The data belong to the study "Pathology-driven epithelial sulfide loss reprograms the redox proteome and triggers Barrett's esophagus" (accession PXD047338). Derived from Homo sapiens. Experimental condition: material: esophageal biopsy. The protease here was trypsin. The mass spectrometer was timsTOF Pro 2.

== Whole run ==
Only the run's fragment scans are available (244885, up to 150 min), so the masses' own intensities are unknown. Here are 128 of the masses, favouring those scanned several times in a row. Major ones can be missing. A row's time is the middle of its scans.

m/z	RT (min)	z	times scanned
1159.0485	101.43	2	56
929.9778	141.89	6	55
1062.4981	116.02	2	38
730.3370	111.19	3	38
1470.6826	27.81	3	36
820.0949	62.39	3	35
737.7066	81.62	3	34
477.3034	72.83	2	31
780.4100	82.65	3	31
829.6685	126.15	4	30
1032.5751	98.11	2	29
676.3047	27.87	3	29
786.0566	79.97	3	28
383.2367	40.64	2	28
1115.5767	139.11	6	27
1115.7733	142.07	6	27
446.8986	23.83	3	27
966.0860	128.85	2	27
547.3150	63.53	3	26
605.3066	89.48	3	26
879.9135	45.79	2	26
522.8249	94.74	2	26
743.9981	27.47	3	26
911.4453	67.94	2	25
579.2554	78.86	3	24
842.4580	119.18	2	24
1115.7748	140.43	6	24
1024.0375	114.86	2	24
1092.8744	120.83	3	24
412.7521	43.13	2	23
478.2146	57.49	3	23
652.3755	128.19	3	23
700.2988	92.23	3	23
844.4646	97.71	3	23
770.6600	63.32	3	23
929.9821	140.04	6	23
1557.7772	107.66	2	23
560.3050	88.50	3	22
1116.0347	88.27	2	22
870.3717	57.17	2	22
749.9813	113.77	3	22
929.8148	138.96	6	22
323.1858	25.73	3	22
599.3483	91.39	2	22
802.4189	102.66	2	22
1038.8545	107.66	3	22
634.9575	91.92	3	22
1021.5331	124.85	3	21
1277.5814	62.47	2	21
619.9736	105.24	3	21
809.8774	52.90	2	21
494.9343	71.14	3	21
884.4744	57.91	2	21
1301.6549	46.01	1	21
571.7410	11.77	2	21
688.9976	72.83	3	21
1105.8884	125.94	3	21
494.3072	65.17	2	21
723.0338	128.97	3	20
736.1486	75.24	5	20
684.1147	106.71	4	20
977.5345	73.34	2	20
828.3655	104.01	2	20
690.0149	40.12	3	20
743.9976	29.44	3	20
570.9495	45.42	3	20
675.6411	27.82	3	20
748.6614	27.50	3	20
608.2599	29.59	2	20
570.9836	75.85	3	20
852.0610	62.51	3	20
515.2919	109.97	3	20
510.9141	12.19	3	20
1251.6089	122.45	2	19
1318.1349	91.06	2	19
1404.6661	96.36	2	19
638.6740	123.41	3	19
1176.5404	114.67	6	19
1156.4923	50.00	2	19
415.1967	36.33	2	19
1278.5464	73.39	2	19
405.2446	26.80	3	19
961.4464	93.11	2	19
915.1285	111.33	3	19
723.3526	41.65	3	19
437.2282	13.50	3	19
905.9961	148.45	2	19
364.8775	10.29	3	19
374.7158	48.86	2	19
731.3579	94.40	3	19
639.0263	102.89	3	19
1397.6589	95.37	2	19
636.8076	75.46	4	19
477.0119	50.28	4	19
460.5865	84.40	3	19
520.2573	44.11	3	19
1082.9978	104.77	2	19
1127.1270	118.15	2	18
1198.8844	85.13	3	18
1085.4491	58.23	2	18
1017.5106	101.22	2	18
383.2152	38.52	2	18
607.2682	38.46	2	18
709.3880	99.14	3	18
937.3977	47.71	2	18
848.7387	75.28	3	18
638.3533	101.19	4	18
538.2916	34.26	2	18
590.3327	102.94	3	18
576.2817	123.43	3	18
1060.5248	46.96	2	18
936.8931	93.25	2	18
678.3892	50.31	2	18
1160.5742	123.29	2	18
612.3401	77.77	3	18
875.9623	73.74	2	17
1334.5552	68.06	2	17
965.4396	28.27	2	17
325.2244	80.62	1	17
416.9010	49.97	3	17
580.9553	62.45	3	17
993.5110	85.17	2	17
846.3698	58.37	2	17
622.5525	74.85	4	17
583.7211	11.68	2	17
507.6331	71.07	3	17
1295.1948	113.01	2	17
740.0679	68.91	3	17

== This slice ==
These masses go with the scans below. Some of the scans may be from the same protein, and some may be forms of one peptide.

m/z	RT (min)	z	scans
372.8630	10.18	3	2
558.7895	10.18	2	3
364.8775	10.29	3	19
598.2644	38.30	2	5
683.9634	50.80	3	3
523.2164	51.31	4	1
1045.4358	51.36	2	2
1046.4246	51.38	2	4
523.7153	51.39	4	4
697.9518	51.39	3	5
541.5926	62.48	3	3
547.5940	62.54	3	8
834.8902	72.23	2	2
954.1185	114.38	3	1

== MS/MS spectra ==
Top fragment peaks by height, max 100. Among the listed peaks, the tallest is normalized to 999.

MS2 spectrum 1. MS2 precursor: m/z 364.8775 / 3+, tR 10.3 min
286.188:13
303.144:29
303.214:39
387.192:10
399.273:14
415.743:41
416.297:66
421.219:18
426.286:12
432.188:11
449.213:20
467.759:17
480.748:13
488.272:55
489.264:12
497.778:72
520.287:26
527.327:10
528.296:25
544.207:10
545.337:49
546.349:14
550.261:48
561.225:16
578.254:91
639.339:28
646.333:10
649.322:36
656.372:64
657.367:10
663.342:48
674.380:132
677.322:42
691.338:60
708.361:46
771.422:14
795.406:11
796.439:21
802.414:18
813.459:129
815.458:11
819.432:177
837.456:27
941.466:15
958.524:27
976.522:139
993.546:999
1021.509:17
Suggested sequence: VYREELKR - secure, 99%
Fragment annotation:
y7 993.546
y7-NH3 976.522
y5 674.380
y6-NH3 813.459
int. YREE 578.254
y3 416.297
y5-H2O 656.372
y7-H2O 2+ 488.272
y4 545.337
b5 677.322
y6 2+ 415.743
y2 303.214
int. YRE 449.213
y3-NH3 399.273
y2-NH3 286.188
y4-H2O 527.327
b6-NH3 2+ 387.192

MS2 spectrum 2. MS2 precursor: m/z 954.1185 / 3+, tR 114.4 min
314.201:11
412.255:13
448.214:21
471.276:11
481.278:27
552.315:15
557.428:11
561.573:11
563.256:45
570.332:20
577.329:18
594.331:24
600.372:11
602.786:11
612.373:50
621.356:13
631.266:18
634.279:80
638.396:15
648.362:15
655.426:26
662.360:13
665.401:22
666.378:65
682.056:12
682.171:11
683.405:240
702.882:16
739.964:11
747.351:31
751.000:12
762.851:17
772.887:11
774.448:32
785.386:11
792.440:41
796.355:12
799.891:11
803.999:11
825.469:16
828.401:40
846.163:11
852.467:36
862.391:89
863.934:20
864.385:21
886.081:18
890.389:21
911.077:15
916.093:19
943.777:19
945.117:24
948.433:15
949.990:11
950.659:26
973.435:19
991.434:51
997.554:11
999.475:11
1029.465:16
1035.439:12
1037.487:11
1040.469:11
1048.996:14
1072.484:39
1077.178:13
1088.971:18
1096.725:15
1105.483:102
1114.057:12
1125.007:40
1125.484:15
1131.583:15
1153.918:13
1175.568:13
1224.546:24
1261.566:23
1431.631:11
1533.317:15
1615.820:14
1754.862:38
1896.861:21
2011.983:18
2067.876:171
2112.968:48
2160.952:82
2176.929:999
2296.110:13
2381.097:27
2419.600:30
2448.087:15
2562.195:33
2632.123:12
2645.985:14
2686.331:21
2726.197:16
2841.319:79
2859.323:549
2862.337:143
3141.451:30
Suggested sequence: NALLSLAKGDRSED[-18.0106]FGVNEDLADSDAR - outside chance, 25%; NALLSLAKGD[-18.0106]RSEDFGVNEDLADSDAR - outside chance, 20%; NALLSLAKGDRS[-18.0106]EDFGVNEDLADSDAR - outside chance, 20%; NALLSLAKGDRSE[-18.0106]DFGVNEDLADSDAR - outside chance, 20%; anything else - outside chance, 15%
Fragment annotation for the first candidate:
b7 683.405
y10 1105.483
y8 862.391
y20-NH3 2160.952
y6 634.279
b7-NH3 666.378
y9 991.434
b6 612.373
y21 2+ 1125.007
y24 2562.195
y7 747.351
b5-H2O 481.278
y12 1261.566
b7-H2O 665.401
y4 448.214
b11 2+ 570.332
y9-H2O 973.435
b20-NH3 2+ 1048.996
b4 412.255
b21 2+ 1114.057
y11 2+ 602.786

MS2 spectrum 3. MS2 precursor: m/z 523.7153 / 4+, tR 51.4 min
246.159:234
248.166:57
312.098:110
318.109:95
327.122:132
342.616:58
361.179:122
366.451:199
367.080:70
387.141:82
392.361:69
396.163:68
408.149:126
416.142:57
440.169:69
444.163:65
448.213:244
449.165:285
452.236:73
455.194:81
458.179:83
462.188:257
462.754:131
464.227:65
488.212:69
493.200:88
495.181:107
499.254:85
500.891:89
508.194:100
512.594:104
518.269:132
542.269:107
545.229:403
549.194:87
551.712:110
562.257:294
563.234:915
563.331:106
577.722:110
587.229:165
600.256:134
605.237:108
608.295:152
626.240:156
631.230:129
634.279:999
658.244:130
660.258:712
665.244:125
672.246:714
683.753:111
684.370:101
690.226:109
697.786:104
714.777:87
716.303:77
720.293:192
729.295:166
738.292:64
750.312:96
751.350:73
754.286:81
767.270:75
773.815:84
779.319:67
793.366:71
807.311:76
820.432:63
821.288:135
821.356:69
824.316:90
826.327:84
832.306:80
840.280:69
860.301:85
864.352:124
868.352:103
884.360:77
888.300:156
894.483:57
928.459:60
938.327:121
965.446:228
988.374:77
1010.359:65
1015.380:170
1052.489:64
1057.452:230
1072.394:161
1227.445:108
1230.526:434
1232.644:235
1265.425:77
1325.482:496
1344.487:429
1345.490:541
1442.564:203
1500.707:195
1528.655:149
Suggested sequence: GDRSEDFGVNEDLADSDAR and an aluminium ion in place of three protons (+23.958 Da), position not fixed by the fragments - probable, 90%
Fragment annotation:
y6 634.279
y5 563.234
b6 660.258
b12 1345.490
b5 545.229
int. EDFG 449.165
y4 448.213
y2 246.159
y9 1015.380
b8 864.352
y3 361.179
y9 2+ 508.194
b7 807.311

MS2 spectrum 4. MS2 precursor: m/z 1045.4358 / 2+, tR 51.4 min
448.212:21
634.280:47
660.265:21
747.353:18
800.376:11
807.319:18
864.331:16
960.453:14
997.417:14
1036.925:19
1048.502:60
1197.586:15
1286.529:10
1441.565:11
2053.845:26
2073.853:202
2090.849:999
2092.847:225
Suggested sequence: GDRSEDFGVNEDLADSDAR with a sodium ion in place of a proton (+21.982 Da) (unlocalised) - uncertain, 40%; anything else - uncertain, 60%
Fragment annotation:
y6 634.280
b6 660.265
y4 448.212
prec-NH3 2+ 1036.925
b7 807.319
y7 747.353
b8 864.331

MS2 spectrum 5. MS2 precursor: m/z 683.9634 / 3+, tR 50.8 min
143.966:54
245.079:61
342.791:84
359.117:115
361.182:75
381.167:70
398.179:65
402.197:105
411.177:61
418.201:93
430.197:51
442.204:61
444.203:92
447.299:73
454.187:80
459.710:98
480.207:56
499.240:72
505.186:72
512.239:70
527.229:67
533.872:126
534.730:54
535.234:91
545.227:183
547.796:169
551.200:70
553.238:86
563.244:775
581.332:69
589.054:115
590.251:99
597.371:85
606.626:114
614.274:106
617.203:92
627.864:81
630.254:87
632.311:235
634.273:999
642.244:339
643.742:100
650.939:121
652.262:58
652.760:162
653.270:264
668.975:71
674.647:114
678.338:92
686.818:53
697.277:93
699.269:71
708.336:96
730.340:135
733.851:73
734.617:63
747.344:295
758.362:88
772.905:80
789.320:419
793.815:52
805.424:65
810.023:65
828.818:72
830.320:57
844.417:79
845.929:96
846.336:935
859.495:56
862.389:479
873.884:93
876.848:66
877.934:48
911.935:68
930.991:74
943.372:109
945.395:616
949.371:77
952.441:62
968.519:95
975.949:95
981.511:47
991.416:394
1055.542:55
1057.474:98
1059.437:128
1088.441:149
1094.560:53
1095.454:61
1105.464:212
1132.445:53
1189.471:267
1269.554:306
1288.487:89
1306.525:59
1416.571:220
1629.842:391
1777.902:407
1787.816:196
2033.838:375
Suggested sequence: GDRSED[-18.0106]FGVNEDLADSDAR - outside chance, 30%; GD[-18.0106]RSEDFGVNEDLADSDAR - outside chance, 25%; GDRS[-18.0106]EDFGVNEDLADSDAR - outside chance, 20%; GDRSE[-18.0106]DFGVNEDLADSDAR - outside chance, 10%
Fragment annotation for the first candidate:
y6 634.273
b8 846.336
y5 563.244
b9 945.395
y8 862.389
b7 789.320
y9 991.416
b6 642.244
y7 747.344
b13 1416.571
y10 1105.464
b5 545.227
y10-NH3 1088.441
y7-NH3 730.340
b10 1059.437
int. NED 359.117
b12-NH3 2+ 643.742
y10 2+ 553.238
y3 361.182
b5-H2O 527.229
b4-H2O 398.179
b12 2+ 652.262
y4-H2O 430.197

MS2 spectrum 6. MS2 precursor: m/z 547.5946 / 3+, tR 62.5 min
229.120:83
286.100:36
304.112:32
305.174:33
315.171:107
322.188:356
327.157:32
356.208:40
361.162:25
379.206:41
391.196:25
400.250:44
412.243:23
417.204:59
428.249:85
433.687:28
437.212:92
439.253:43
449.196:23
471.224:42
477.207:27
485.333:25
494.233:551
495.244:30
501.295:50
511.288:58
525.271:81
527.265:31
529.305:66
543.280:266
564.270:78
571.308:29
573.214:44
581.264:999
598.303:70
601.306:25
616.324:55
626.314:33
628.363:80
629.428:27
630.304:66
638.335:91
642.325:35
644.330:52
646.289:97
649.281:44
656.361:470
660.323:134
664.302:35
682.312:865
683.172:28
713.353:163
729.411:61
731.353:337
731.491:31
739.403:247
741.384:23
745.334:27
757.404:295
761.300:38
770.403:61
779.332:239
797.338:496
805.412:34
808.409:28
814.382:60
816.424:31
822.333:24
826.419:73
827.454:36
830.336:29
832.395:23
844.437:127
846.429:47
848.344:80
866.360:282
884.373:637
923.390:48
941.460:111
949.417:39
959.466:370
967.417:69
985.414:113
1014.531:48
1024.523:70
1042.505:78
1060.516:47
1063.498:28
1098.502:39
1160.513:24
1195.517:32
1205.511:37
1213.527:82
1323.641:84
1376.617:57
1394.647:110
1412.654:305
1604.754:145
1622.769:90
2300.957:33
Suggested sequence: DLAKDITSDTSGDFR - secure, 99%
Fragment annotation:
y5 581.264
y6 682.312
y8 884.373
y4 494.233
y7 797.338
b6 656.361
b9 959.466
y2 322.188
y13 1412.654
b7 757.404
y8-H2O 866.360
b5 543.280
b7-H2O 739.403
y7-H2O 779.332
b8 844.437
y9 985.414
b9-H2O 941.460
y13-H2O 1394.647
y3 437.212
b4 428.249
b2 229.120
y11 1213.527
b5-H2O 525.271
a6 628.363
b10-H2O 1042.505
b8-H2O 826.419
y9-H2O 967.417
a7 729.411
b10 1060.516
b9-H2O 2+ 471.224
b7 2+ 379.206
y10 1098.502
int. TSD-H2O 286.100
y6-H2O 664.302
y11-H2O 1195.517
int. TSD 304.112
y8-H2O 2+ 433.687
y4-NH3 477.207

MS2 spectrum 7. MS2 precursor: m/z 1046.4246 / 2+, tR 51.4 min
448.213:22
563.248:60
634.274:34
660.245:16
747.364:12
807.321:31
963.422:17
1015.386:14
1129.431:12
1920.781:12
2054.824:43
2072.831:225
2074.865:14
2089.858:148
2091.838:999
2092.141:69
Suggested sequence: GDRSEDFGVNEDLADSDAR with an aluminium ion in place of three protons (+23.958 Da) (unlocalised) - uncertain, 40%; anything else - uncertain, 60%
Fragment annotation:
prec 2091.838
y5 563.248
y6 634.274
b7 807.321
y4 448.213
b9 963.422
y9 1015.386
y7 747.364
y10 1129.431

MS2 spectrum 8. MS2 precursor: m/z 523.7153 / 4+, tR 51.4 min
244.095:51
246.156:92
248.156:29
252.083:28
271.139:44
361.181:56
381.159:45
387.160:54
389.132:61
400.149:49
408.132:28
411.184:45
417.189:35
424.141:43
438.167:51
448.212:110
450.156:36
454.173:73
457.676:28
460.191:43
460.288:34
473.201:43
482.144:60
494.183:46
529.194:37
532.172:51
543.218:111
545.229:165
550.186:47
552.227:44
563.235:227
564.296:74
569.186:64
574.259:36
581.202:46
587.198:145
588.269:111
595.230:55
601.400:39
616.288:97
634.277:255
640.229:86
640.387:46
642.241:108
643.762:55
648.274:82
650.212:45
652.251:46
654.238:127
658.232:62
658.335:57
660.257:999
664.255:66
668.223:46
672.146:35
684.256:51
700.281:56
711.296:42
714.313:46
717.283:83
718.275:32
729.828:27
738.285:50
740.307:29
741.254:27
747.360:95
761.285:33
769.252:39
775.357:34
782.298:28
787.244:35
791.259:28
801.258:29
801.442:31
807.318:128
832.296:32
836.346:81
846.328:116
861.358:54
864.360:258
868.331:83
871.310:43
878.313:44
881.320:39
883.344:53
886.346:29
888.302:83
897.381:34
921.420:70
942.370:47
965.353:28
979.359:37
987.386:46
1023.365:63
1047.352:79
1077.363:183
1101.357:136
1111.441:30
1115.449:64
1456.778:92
Suggested sequence: unassigned

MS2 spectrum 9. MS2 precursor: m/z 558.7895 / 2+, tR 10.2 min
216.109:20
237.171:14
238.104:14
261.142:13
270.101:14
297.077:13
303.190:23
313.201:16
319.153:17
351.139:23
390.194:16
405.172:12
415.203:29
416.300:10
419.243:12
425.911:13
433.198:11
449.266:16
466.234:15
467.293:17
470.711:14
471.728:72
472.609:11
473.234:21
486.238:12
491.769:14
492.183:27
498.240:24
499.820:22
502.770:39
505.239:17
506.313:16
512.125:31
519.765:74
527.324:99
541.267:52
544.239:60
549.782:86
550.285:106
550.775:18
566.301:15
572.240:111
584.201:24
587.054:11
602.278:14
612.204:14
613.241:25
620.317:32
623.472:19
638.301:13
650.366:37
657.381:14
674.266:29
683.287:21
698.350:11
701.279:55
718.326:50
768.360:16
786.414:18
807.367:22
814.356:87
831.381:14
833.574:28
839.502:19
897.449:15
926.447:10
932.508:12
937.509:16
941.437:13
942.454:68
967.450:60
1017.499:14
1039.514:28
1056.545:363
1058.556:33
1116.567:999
Against scan 1, the neutral mass is about 23.95 Da heavier. The peaks in common include scan 1's y3. Shifted by that mass: that scan's b5 to 701.279, y5 to 698.350, y7 to 1017.499.
Suggested sequence: VYREELKR + an aluminium ion in place of three protons (+23.958 Da) (site open) - probable, 90%
Fragment annotation:
prec 1116.567
b4 572.240
prec-NH3 2+ 550.285
y4-H2O 527.324
b6 814.356
prec-H2O 2+ 549.782
b7 2+ 471.728
b7 942.454
a4 544.239
b5 701.279
b5 2+ 351.139
y7 1017.499
b3 419.243
y5 698.350
y3 416.300

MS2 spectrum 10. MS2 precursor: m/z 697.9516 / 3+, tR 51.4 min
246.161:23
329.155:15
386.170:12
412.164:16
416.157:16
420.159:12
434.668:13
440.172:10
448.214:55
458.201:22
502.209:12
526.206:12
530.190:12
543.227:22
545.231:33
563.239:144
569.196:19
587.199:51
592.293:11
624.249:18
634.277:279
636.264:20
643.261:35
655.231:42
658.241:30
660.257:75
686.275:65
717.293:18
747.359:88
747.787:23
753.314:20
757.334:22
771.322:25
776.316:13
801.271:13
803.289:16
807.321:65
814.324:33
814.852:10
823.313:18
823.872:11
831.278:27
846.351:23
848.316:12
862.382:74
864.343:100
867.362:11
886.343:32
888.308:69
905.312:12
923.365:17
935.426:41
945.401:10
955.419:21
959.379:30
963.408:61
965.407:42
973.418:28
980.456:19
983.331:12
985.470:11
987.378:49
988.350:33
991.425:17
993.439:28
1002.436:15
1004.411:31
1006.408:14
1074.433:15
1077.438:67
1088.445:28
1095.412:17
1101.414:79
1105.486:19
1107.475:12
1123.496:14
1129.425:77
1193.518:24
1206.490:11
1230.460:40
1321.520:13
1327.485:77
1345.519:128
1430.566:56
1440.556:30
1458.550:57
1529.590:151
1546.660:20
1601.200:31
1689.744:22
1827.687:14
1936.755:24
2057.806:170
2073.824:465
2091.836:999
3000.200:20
Same neutral mass as scan 3, in a different charge state and at about the same time. A modification may sit on another residue here, which would move the fragments between the two sites. Recurring here: that scan's b5, b6, b7, b8 and y4.
Suggested sequence: GDRSEDFGVNEDLADSDAR with an aluminium ion in place of three protons (+23.958 Da); the site is not settled - probable, 90%
Fragment annotation:
prec 2091.836
y14-H2O 1529.590
b8 864.343
y10 1129.425
b6 660.257
b10 1077.438
b7 807.321
b9 963.408
y4 448.214
y5 587.199
y12 2+ 643.261
b5 545.231
y8 886.343
y6 658.241
b18 2+ 959.379
y7 771.322
b8-H2O 846.351
b14 2+ 753.314
y5-H2O 569.196
b3 329.155
b12 1321.520
y8-H2O 2+ 434.668
y7 2+ 386.170
b11 1206.490
b9-H2O 945.401

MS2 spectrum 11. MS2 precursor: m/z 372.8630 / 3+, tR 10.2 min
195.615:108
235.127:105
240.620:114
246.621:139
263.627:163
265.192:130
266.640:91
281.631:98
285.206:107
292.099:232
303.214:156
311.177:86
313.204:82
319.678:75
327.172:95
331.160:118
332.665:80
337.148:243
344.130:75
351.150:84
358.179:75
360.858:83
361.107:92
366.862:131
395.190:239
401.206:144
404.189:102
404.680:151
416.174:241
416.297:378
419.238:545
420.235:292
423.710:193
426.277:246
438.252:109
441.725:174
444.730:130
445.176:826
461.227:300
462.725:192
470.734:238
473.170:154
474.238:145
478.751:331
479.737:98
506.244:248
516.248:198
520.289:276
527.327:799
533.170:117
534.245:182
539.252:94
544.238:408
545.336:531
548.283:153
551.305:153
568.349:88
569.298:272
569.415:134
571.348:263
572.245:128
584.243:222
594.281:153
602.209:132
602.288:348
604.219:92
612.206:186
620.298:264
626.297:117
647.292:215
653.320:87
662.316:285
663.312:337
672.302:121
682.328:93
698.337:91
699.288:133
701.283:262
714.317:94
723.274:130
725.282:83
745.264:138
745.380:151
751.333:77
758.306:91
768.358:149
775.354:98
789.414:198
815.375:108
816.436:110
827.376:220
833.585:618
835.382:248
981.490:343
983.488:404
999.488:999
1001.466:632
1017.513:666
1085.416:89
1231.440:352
The same neutral mass as scan 9, at another charge and at about the same time. Recurring here: scan 9's b3, b4, b5, y3, y5 and y7.
Suggested sequence: VYREELKR + an aluminium ion in place of three protons (+23.958 Da) (site open) - probable, 90%
Fragment annotation:
y7-H2O 999.488
y4-H2O 527.327
y7 1017.513
b3 419.238
y4 545.336
y3 416.297
b5 701.283
b7-H2O 2+ 462.725
y2 303.214
int. YRE[+23.9581] 473.170
prec-H2O 3+ 366.862
b4 572.245
y5 698.337
b5 2+ 351.150

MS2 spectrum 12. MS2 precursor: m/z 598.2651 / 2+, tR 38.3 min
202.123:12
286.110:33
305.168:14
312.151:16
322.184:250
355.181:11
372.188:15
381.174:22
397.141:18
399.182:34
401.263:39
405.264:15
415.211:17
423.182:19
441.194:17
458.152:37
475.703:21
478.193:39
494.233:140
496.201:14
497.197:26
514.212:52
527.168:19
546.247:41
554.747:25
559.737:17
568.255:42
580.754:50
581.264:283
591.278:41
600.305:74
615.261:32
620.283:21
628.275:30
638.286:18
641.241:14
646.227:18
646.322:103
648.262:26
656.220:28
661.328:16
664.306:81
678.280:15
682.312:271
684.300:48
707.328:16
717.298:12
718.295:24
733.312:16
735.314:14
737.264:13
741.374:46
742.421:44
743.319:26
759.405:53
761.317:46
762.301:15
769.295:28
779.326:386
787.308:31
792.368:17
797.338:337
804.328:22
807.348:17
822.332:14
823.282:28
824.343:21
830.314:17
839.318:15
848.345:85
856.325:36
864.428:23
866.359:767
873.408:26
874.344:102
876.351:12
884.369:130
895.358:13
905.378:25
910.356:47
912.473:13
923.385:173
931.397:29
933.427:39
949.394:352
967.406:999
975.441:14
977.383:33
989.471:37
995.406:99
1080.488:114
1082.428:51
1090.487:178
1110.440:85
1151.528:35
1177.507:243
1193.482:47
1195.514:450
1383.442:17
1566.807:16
Against scan 6, this peptide measures about 445.25 Da lighter. Shared peaks include scan 6's y2, y4, y5 and y6. Shifted by that mass: that scan's b9 to 514.212 (b5 here), b10 to 615.261 (b6 here), y13 to 967.406 (y9 here).
Suggested sequence: DITSD[-18.0106]TSGDFR - probable, 85%; anything else - outside chance, 15%
Fragment annotation:
y9 967.406
y8 866.359
prec 1195.514
y7 779.326
y9-H2O 949.394
y5 581.264
y6 682.312
y2 322.184
y4 494.233
y10 1080.488
b9 874.344
y8-H2O 848.345
y6-H2O 664.306
b5 514.212
y7-H2O 761.317
b9-H2O 856.325
b4-H2O 399.182
b6 615.261
b3-H2O 312.151
y7-NH3 762.301
b5-H2O 496.201

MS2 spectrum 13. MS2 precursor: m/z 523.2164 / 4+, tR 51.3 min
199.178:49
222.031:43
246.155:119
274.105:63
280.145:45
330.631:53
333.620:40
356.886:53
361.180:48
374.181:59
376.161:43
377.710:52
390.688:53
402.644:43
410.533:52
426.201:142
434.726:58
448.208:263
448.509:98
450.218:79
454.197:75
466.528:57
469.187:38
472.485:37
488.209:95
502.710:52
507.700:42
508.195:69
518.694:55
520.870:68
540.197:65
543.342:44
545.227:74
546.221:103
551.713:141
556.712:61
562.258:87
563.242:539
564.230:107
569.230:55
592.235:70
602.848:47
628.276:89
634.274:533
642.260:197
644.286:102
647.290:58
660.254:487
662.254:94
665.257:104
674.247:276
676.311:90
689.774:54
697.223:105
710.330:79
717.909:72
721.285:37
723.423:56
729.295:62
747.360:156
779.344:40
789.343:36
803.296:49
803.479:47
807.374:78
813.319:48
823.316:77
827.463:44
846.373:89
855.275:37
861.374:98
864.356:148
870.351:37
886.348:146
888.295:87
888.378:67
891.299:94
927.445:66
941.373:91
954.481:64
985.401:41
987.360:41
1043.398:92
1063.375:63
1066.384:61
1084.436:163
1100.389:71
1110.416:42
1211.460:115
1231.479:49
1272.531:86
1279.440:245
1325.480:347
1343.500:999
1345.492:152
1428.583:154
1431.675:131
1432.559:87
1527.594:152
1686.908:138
Relative to scan 3, this peptide measures about 2.00 Da lighter. Recurring here: that scan's b5, b6, y2, y3, y4, y5 and y6. Shifted by that mass: that scan's b12 to 1343.500.
Suggested sequence: GDRSEDFGVNEDLADSDAR, carrying a sodium ion in place of a proton (+21.982 Da) at an undetermined site - probable, 90%
Fragment annotation:
b12 1343.500
y5 563.242
y6 634.274
b6 660.254
b12-H2O 1325.480
y4 448.208
y7 747.360
y2 246.155
b11-NH3 1211.460
y10 2+ 564.230
int. DRSE 488.209
b5 545.227
y7 2+ 374.181
b6 2+ 330.631
b15-NH3 2+ 813.319
y3 361.180
y10-NH3 1110.416

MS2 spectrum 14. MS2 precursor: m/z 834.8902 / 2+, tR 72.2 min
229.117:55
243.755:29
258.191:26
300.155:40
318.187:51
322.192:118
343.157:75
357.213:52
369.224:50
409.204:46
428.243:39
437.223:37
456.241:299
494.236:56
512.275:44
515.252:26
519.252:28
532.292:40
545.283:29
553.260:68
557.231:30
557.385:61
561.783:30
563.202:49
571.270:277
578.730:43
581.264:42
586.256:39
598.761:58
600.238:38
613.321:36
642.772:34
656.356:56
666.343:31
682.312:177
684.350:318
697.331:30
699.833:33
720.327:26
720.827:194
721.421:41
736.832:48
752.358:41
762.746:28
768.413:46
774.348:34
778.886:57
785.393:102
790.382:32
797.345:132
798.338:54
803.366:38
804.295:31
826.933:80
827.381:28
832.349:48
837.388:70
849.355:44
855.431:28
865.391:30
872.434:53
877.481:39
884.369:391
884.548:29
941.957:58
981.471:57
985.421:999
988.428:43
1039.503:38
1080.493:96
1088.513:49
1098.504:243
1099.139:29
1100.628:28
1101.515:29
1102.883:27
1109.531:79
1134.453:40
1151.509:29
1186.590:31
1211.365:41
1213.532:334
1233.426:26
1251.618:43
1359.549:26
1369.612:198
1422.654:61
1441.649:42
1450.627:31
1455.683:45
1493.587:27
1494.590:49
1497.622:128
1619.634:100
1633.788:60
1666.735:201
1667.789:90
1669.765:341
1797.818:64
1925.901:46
Against scan 6, the neutral mass is about 28.00 Da heavier. Recurring here: scan 6's y4, y5, y6, y7, y8, y9, y10 and y11. Shifted by that mass: that scan's b4 to 456.241, b5 to 571.270, b6 to 684.350, b7 to 785.393, b8 to 872.434.
Suggested sequence: DLAK[+27.9949]DITSDTSGDFR - probable, 90%
Fragment annotation:
y9 985.421
y8 884.369
y11 1213.532
b6 684.350
b4 456.241
b5 571.270
y10 1098.504
y12 1369.612
y13 2+ 720.827
y6 682.312
y7 797.345
y2 322.192
b7 785.393
y10-H2O 1080.493
b5-H2O 553.260
y13-H2O 1422.654
y11-NH3 2+ 598.761
y4 494.236
a6 656.356
b2 229.117
b8 872.434
b10 1088.513
y5 581.264
b3 300.155
y3 437.223
b6-H2O 666.343

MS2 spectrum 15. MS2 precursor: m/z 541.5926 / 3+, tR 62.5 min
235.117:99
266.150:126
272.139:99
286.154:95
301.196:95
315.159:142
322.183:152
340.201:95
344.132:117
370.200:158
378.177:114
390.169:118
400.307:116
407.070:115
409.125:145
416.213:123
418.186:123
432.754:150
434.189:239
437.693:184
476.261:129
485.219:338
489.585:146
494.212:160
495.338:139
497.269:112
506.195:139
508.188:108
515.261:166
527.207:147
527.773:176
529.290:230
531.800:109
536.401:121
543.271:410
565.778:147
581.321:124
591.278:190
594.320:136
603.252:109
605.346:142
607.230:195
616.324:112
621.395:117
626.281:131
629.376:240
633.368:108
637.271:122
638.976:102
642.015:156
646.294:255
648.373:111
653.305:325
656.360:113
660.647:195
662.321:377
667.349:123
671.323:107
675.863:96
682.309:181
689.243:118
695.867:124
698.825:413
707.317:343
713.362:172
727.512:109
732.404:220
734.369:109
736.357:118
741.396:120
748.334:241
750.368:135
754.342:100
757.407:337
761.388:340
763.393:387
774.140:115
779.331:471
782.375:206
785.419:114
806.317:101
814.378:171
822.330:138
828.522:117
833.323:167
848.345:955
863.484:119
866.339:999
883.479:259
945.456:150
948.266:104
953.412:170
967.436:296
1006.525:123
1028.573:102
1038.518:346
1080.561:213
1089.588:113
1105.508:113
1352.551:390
Against scan 6, this peptide measures about 18.01 Da lighter. Recurring here: scan 6's b5, b6, b7, y2 and y6. Shifted by that mass: scan 6's y7 to 779.331.
Suggested sequence: DLAKDITSD[-18.0106]TSGDFR - uncertain, 55%; DLAKDITSDTSGD[-18.0106]FR - outside chance, 10%; DLAKDITSDTS[-18.0106]GDFR - outside chance, 10%; DLAKDITSDT[-18.0106]SGDFR - outside chance, 10%; anything else - outside chance, 15%
Fragment annotation for the first candidate:
y8-H2O 848.345
y7 779.331
b5 543.271
y12 2+ 662.321
b7 757.407
y12-H2O 2+ 653.305
y6 682.309
b7-H2O 2+ 370.200
y2 322.183
y7 2+ 390.169
b6 656.360
b5 2+ 272.139

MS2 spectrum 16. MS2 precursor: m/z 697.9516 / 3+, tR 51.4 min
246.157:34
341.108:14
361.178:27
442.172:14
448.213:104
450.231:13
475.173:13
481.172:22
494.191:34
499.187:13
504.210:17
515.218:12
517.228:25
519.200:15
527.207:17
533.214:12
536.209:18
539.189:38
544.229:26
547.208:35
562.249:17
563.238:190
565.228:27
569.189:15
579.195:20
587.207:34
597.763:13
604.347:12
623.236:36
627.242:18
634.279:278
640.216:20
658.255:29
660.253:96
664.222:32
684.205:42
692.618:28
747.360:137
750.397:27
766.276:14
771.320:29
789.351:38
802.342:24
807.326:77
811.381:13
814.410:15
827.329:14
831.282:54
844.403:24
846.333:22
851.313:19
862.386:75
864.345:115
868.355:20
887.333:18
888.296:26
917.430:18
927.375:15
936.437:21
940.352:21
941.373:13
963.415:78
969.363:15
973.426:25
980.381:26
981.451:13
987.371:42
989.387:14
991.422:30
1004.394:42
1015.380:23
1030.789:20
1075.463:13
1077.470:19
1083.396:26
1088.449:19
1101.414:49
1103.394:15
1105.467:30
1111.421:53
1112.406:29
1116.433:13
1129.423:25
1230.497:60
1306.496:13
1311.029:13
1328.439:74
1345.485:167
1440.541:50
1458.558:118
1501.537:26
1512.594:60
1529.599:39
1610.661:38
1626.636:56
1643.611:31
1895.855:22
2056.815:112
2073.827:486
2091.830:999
The same neutral mass as scan 3, in a different charge state and at about the same time. A modification may sit on another residue here, which would move the fragments between the two sites. The peaks in common include that scan's b12, y2, y3, y4, y5 and y6.
Suggested sequence: GDRSEDFGVNEDLADSDAR and an aluminium ion in place of three protons (+23.958 Da), position not fixed by the fragments - probable, 90%
Fragment annotation:
prec 2091.830
y6 634.279
y5 563.238
b12 1345.485
y7 747.360
b13 1458.558
y4 448.213
y8 862.386
b12-NH3 1328.439
b14-NH3 1512.594
b15-H2O 1626.636
b7 831.282
b13-H2O 1440.541
b10 1101.414
b9 987.371
b6 684.205
b14 1529.599
y2 246.157
b9 2+ 494.191
y10 1105.467
y9 991.422
y3 361.178
b8 888.296
y10-H2O 2+ 544.229
b10-H2O 1083.396
y9-H2O 973.426
y17 1895.855
y10-NH3 1088.449
b5 569.189
b9-H2O 969.363

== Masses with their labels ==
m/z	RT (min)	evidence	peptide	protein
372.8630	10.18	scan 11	VYREELKR with an aluminium ion in place of three protons (+23.958 Da) (unlocalised)	ANXA1
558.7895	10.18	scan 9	VYREELKR with an aluminium ion in place of three protons (+23.958 Da) (unlocalised)	ANXA1
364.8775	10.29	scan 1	VYREELKR	ANXA1
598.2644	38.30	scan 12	DITSD[-18.0106]TSGDFR	ANXA1
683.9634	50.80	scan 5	GDRSED[-18.0106]FGVNEDLADSDAR (site uncertain)	ANXA1
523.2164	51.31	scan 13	GDRSEDFGVNEDLADSDAR with a sodium ion in place of a proton (+21.982 Da); the site is not settled	ANXA1
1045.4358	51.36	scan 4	GDRSEDFGVNEDLADSDAR and a sodium ion in place of a proton (+21.982 Da), position not fixed by the fragments (only a guess)	ANXA1, if the peptide is right
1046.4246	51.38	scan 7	GDRSEDFGVNEDLADSDAR with an aluminium ion in place of three protons (+23.958 Da) (unlocalised) (only a guess)	ANXA1, if the peptide is right
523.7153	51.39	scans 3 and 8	GDRSEDFGVNEDLADSDAR plus an aluminium ion in place of three protons (+23.958 Da), site not determined	ANXA1
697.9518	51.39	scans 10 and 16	GDRSEDFGVNEDLADSDAR and an aluminium ion in place of three protons (+23.958 Da), position not fixed by the fragments	ANXA1
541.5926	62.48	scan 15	DLAKDITSD[-18.0106]TSGDFR (site uncertain)	ANXA1
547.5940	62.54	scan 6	DLAKDITSDTSGDFR	ANXA1
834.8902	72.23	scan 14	DLAK[+27.9949]DITSDTSGDFR	ANXA1
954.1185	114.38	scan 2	NALLSLAKGDRSED[-18.0106]FGVNEDLADSDAR (site uncertain)	ANXA1

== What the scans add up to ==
- Scans 1, 2, 3, 5, 6, 9, 10, 11, 12, 13, 14, 15 and 16: 5 peptides of Annexin A1 (ANXA1, P04083). These scans cover residues 155-204 of its 346 residues. Scans 4 and 7 may belong here too.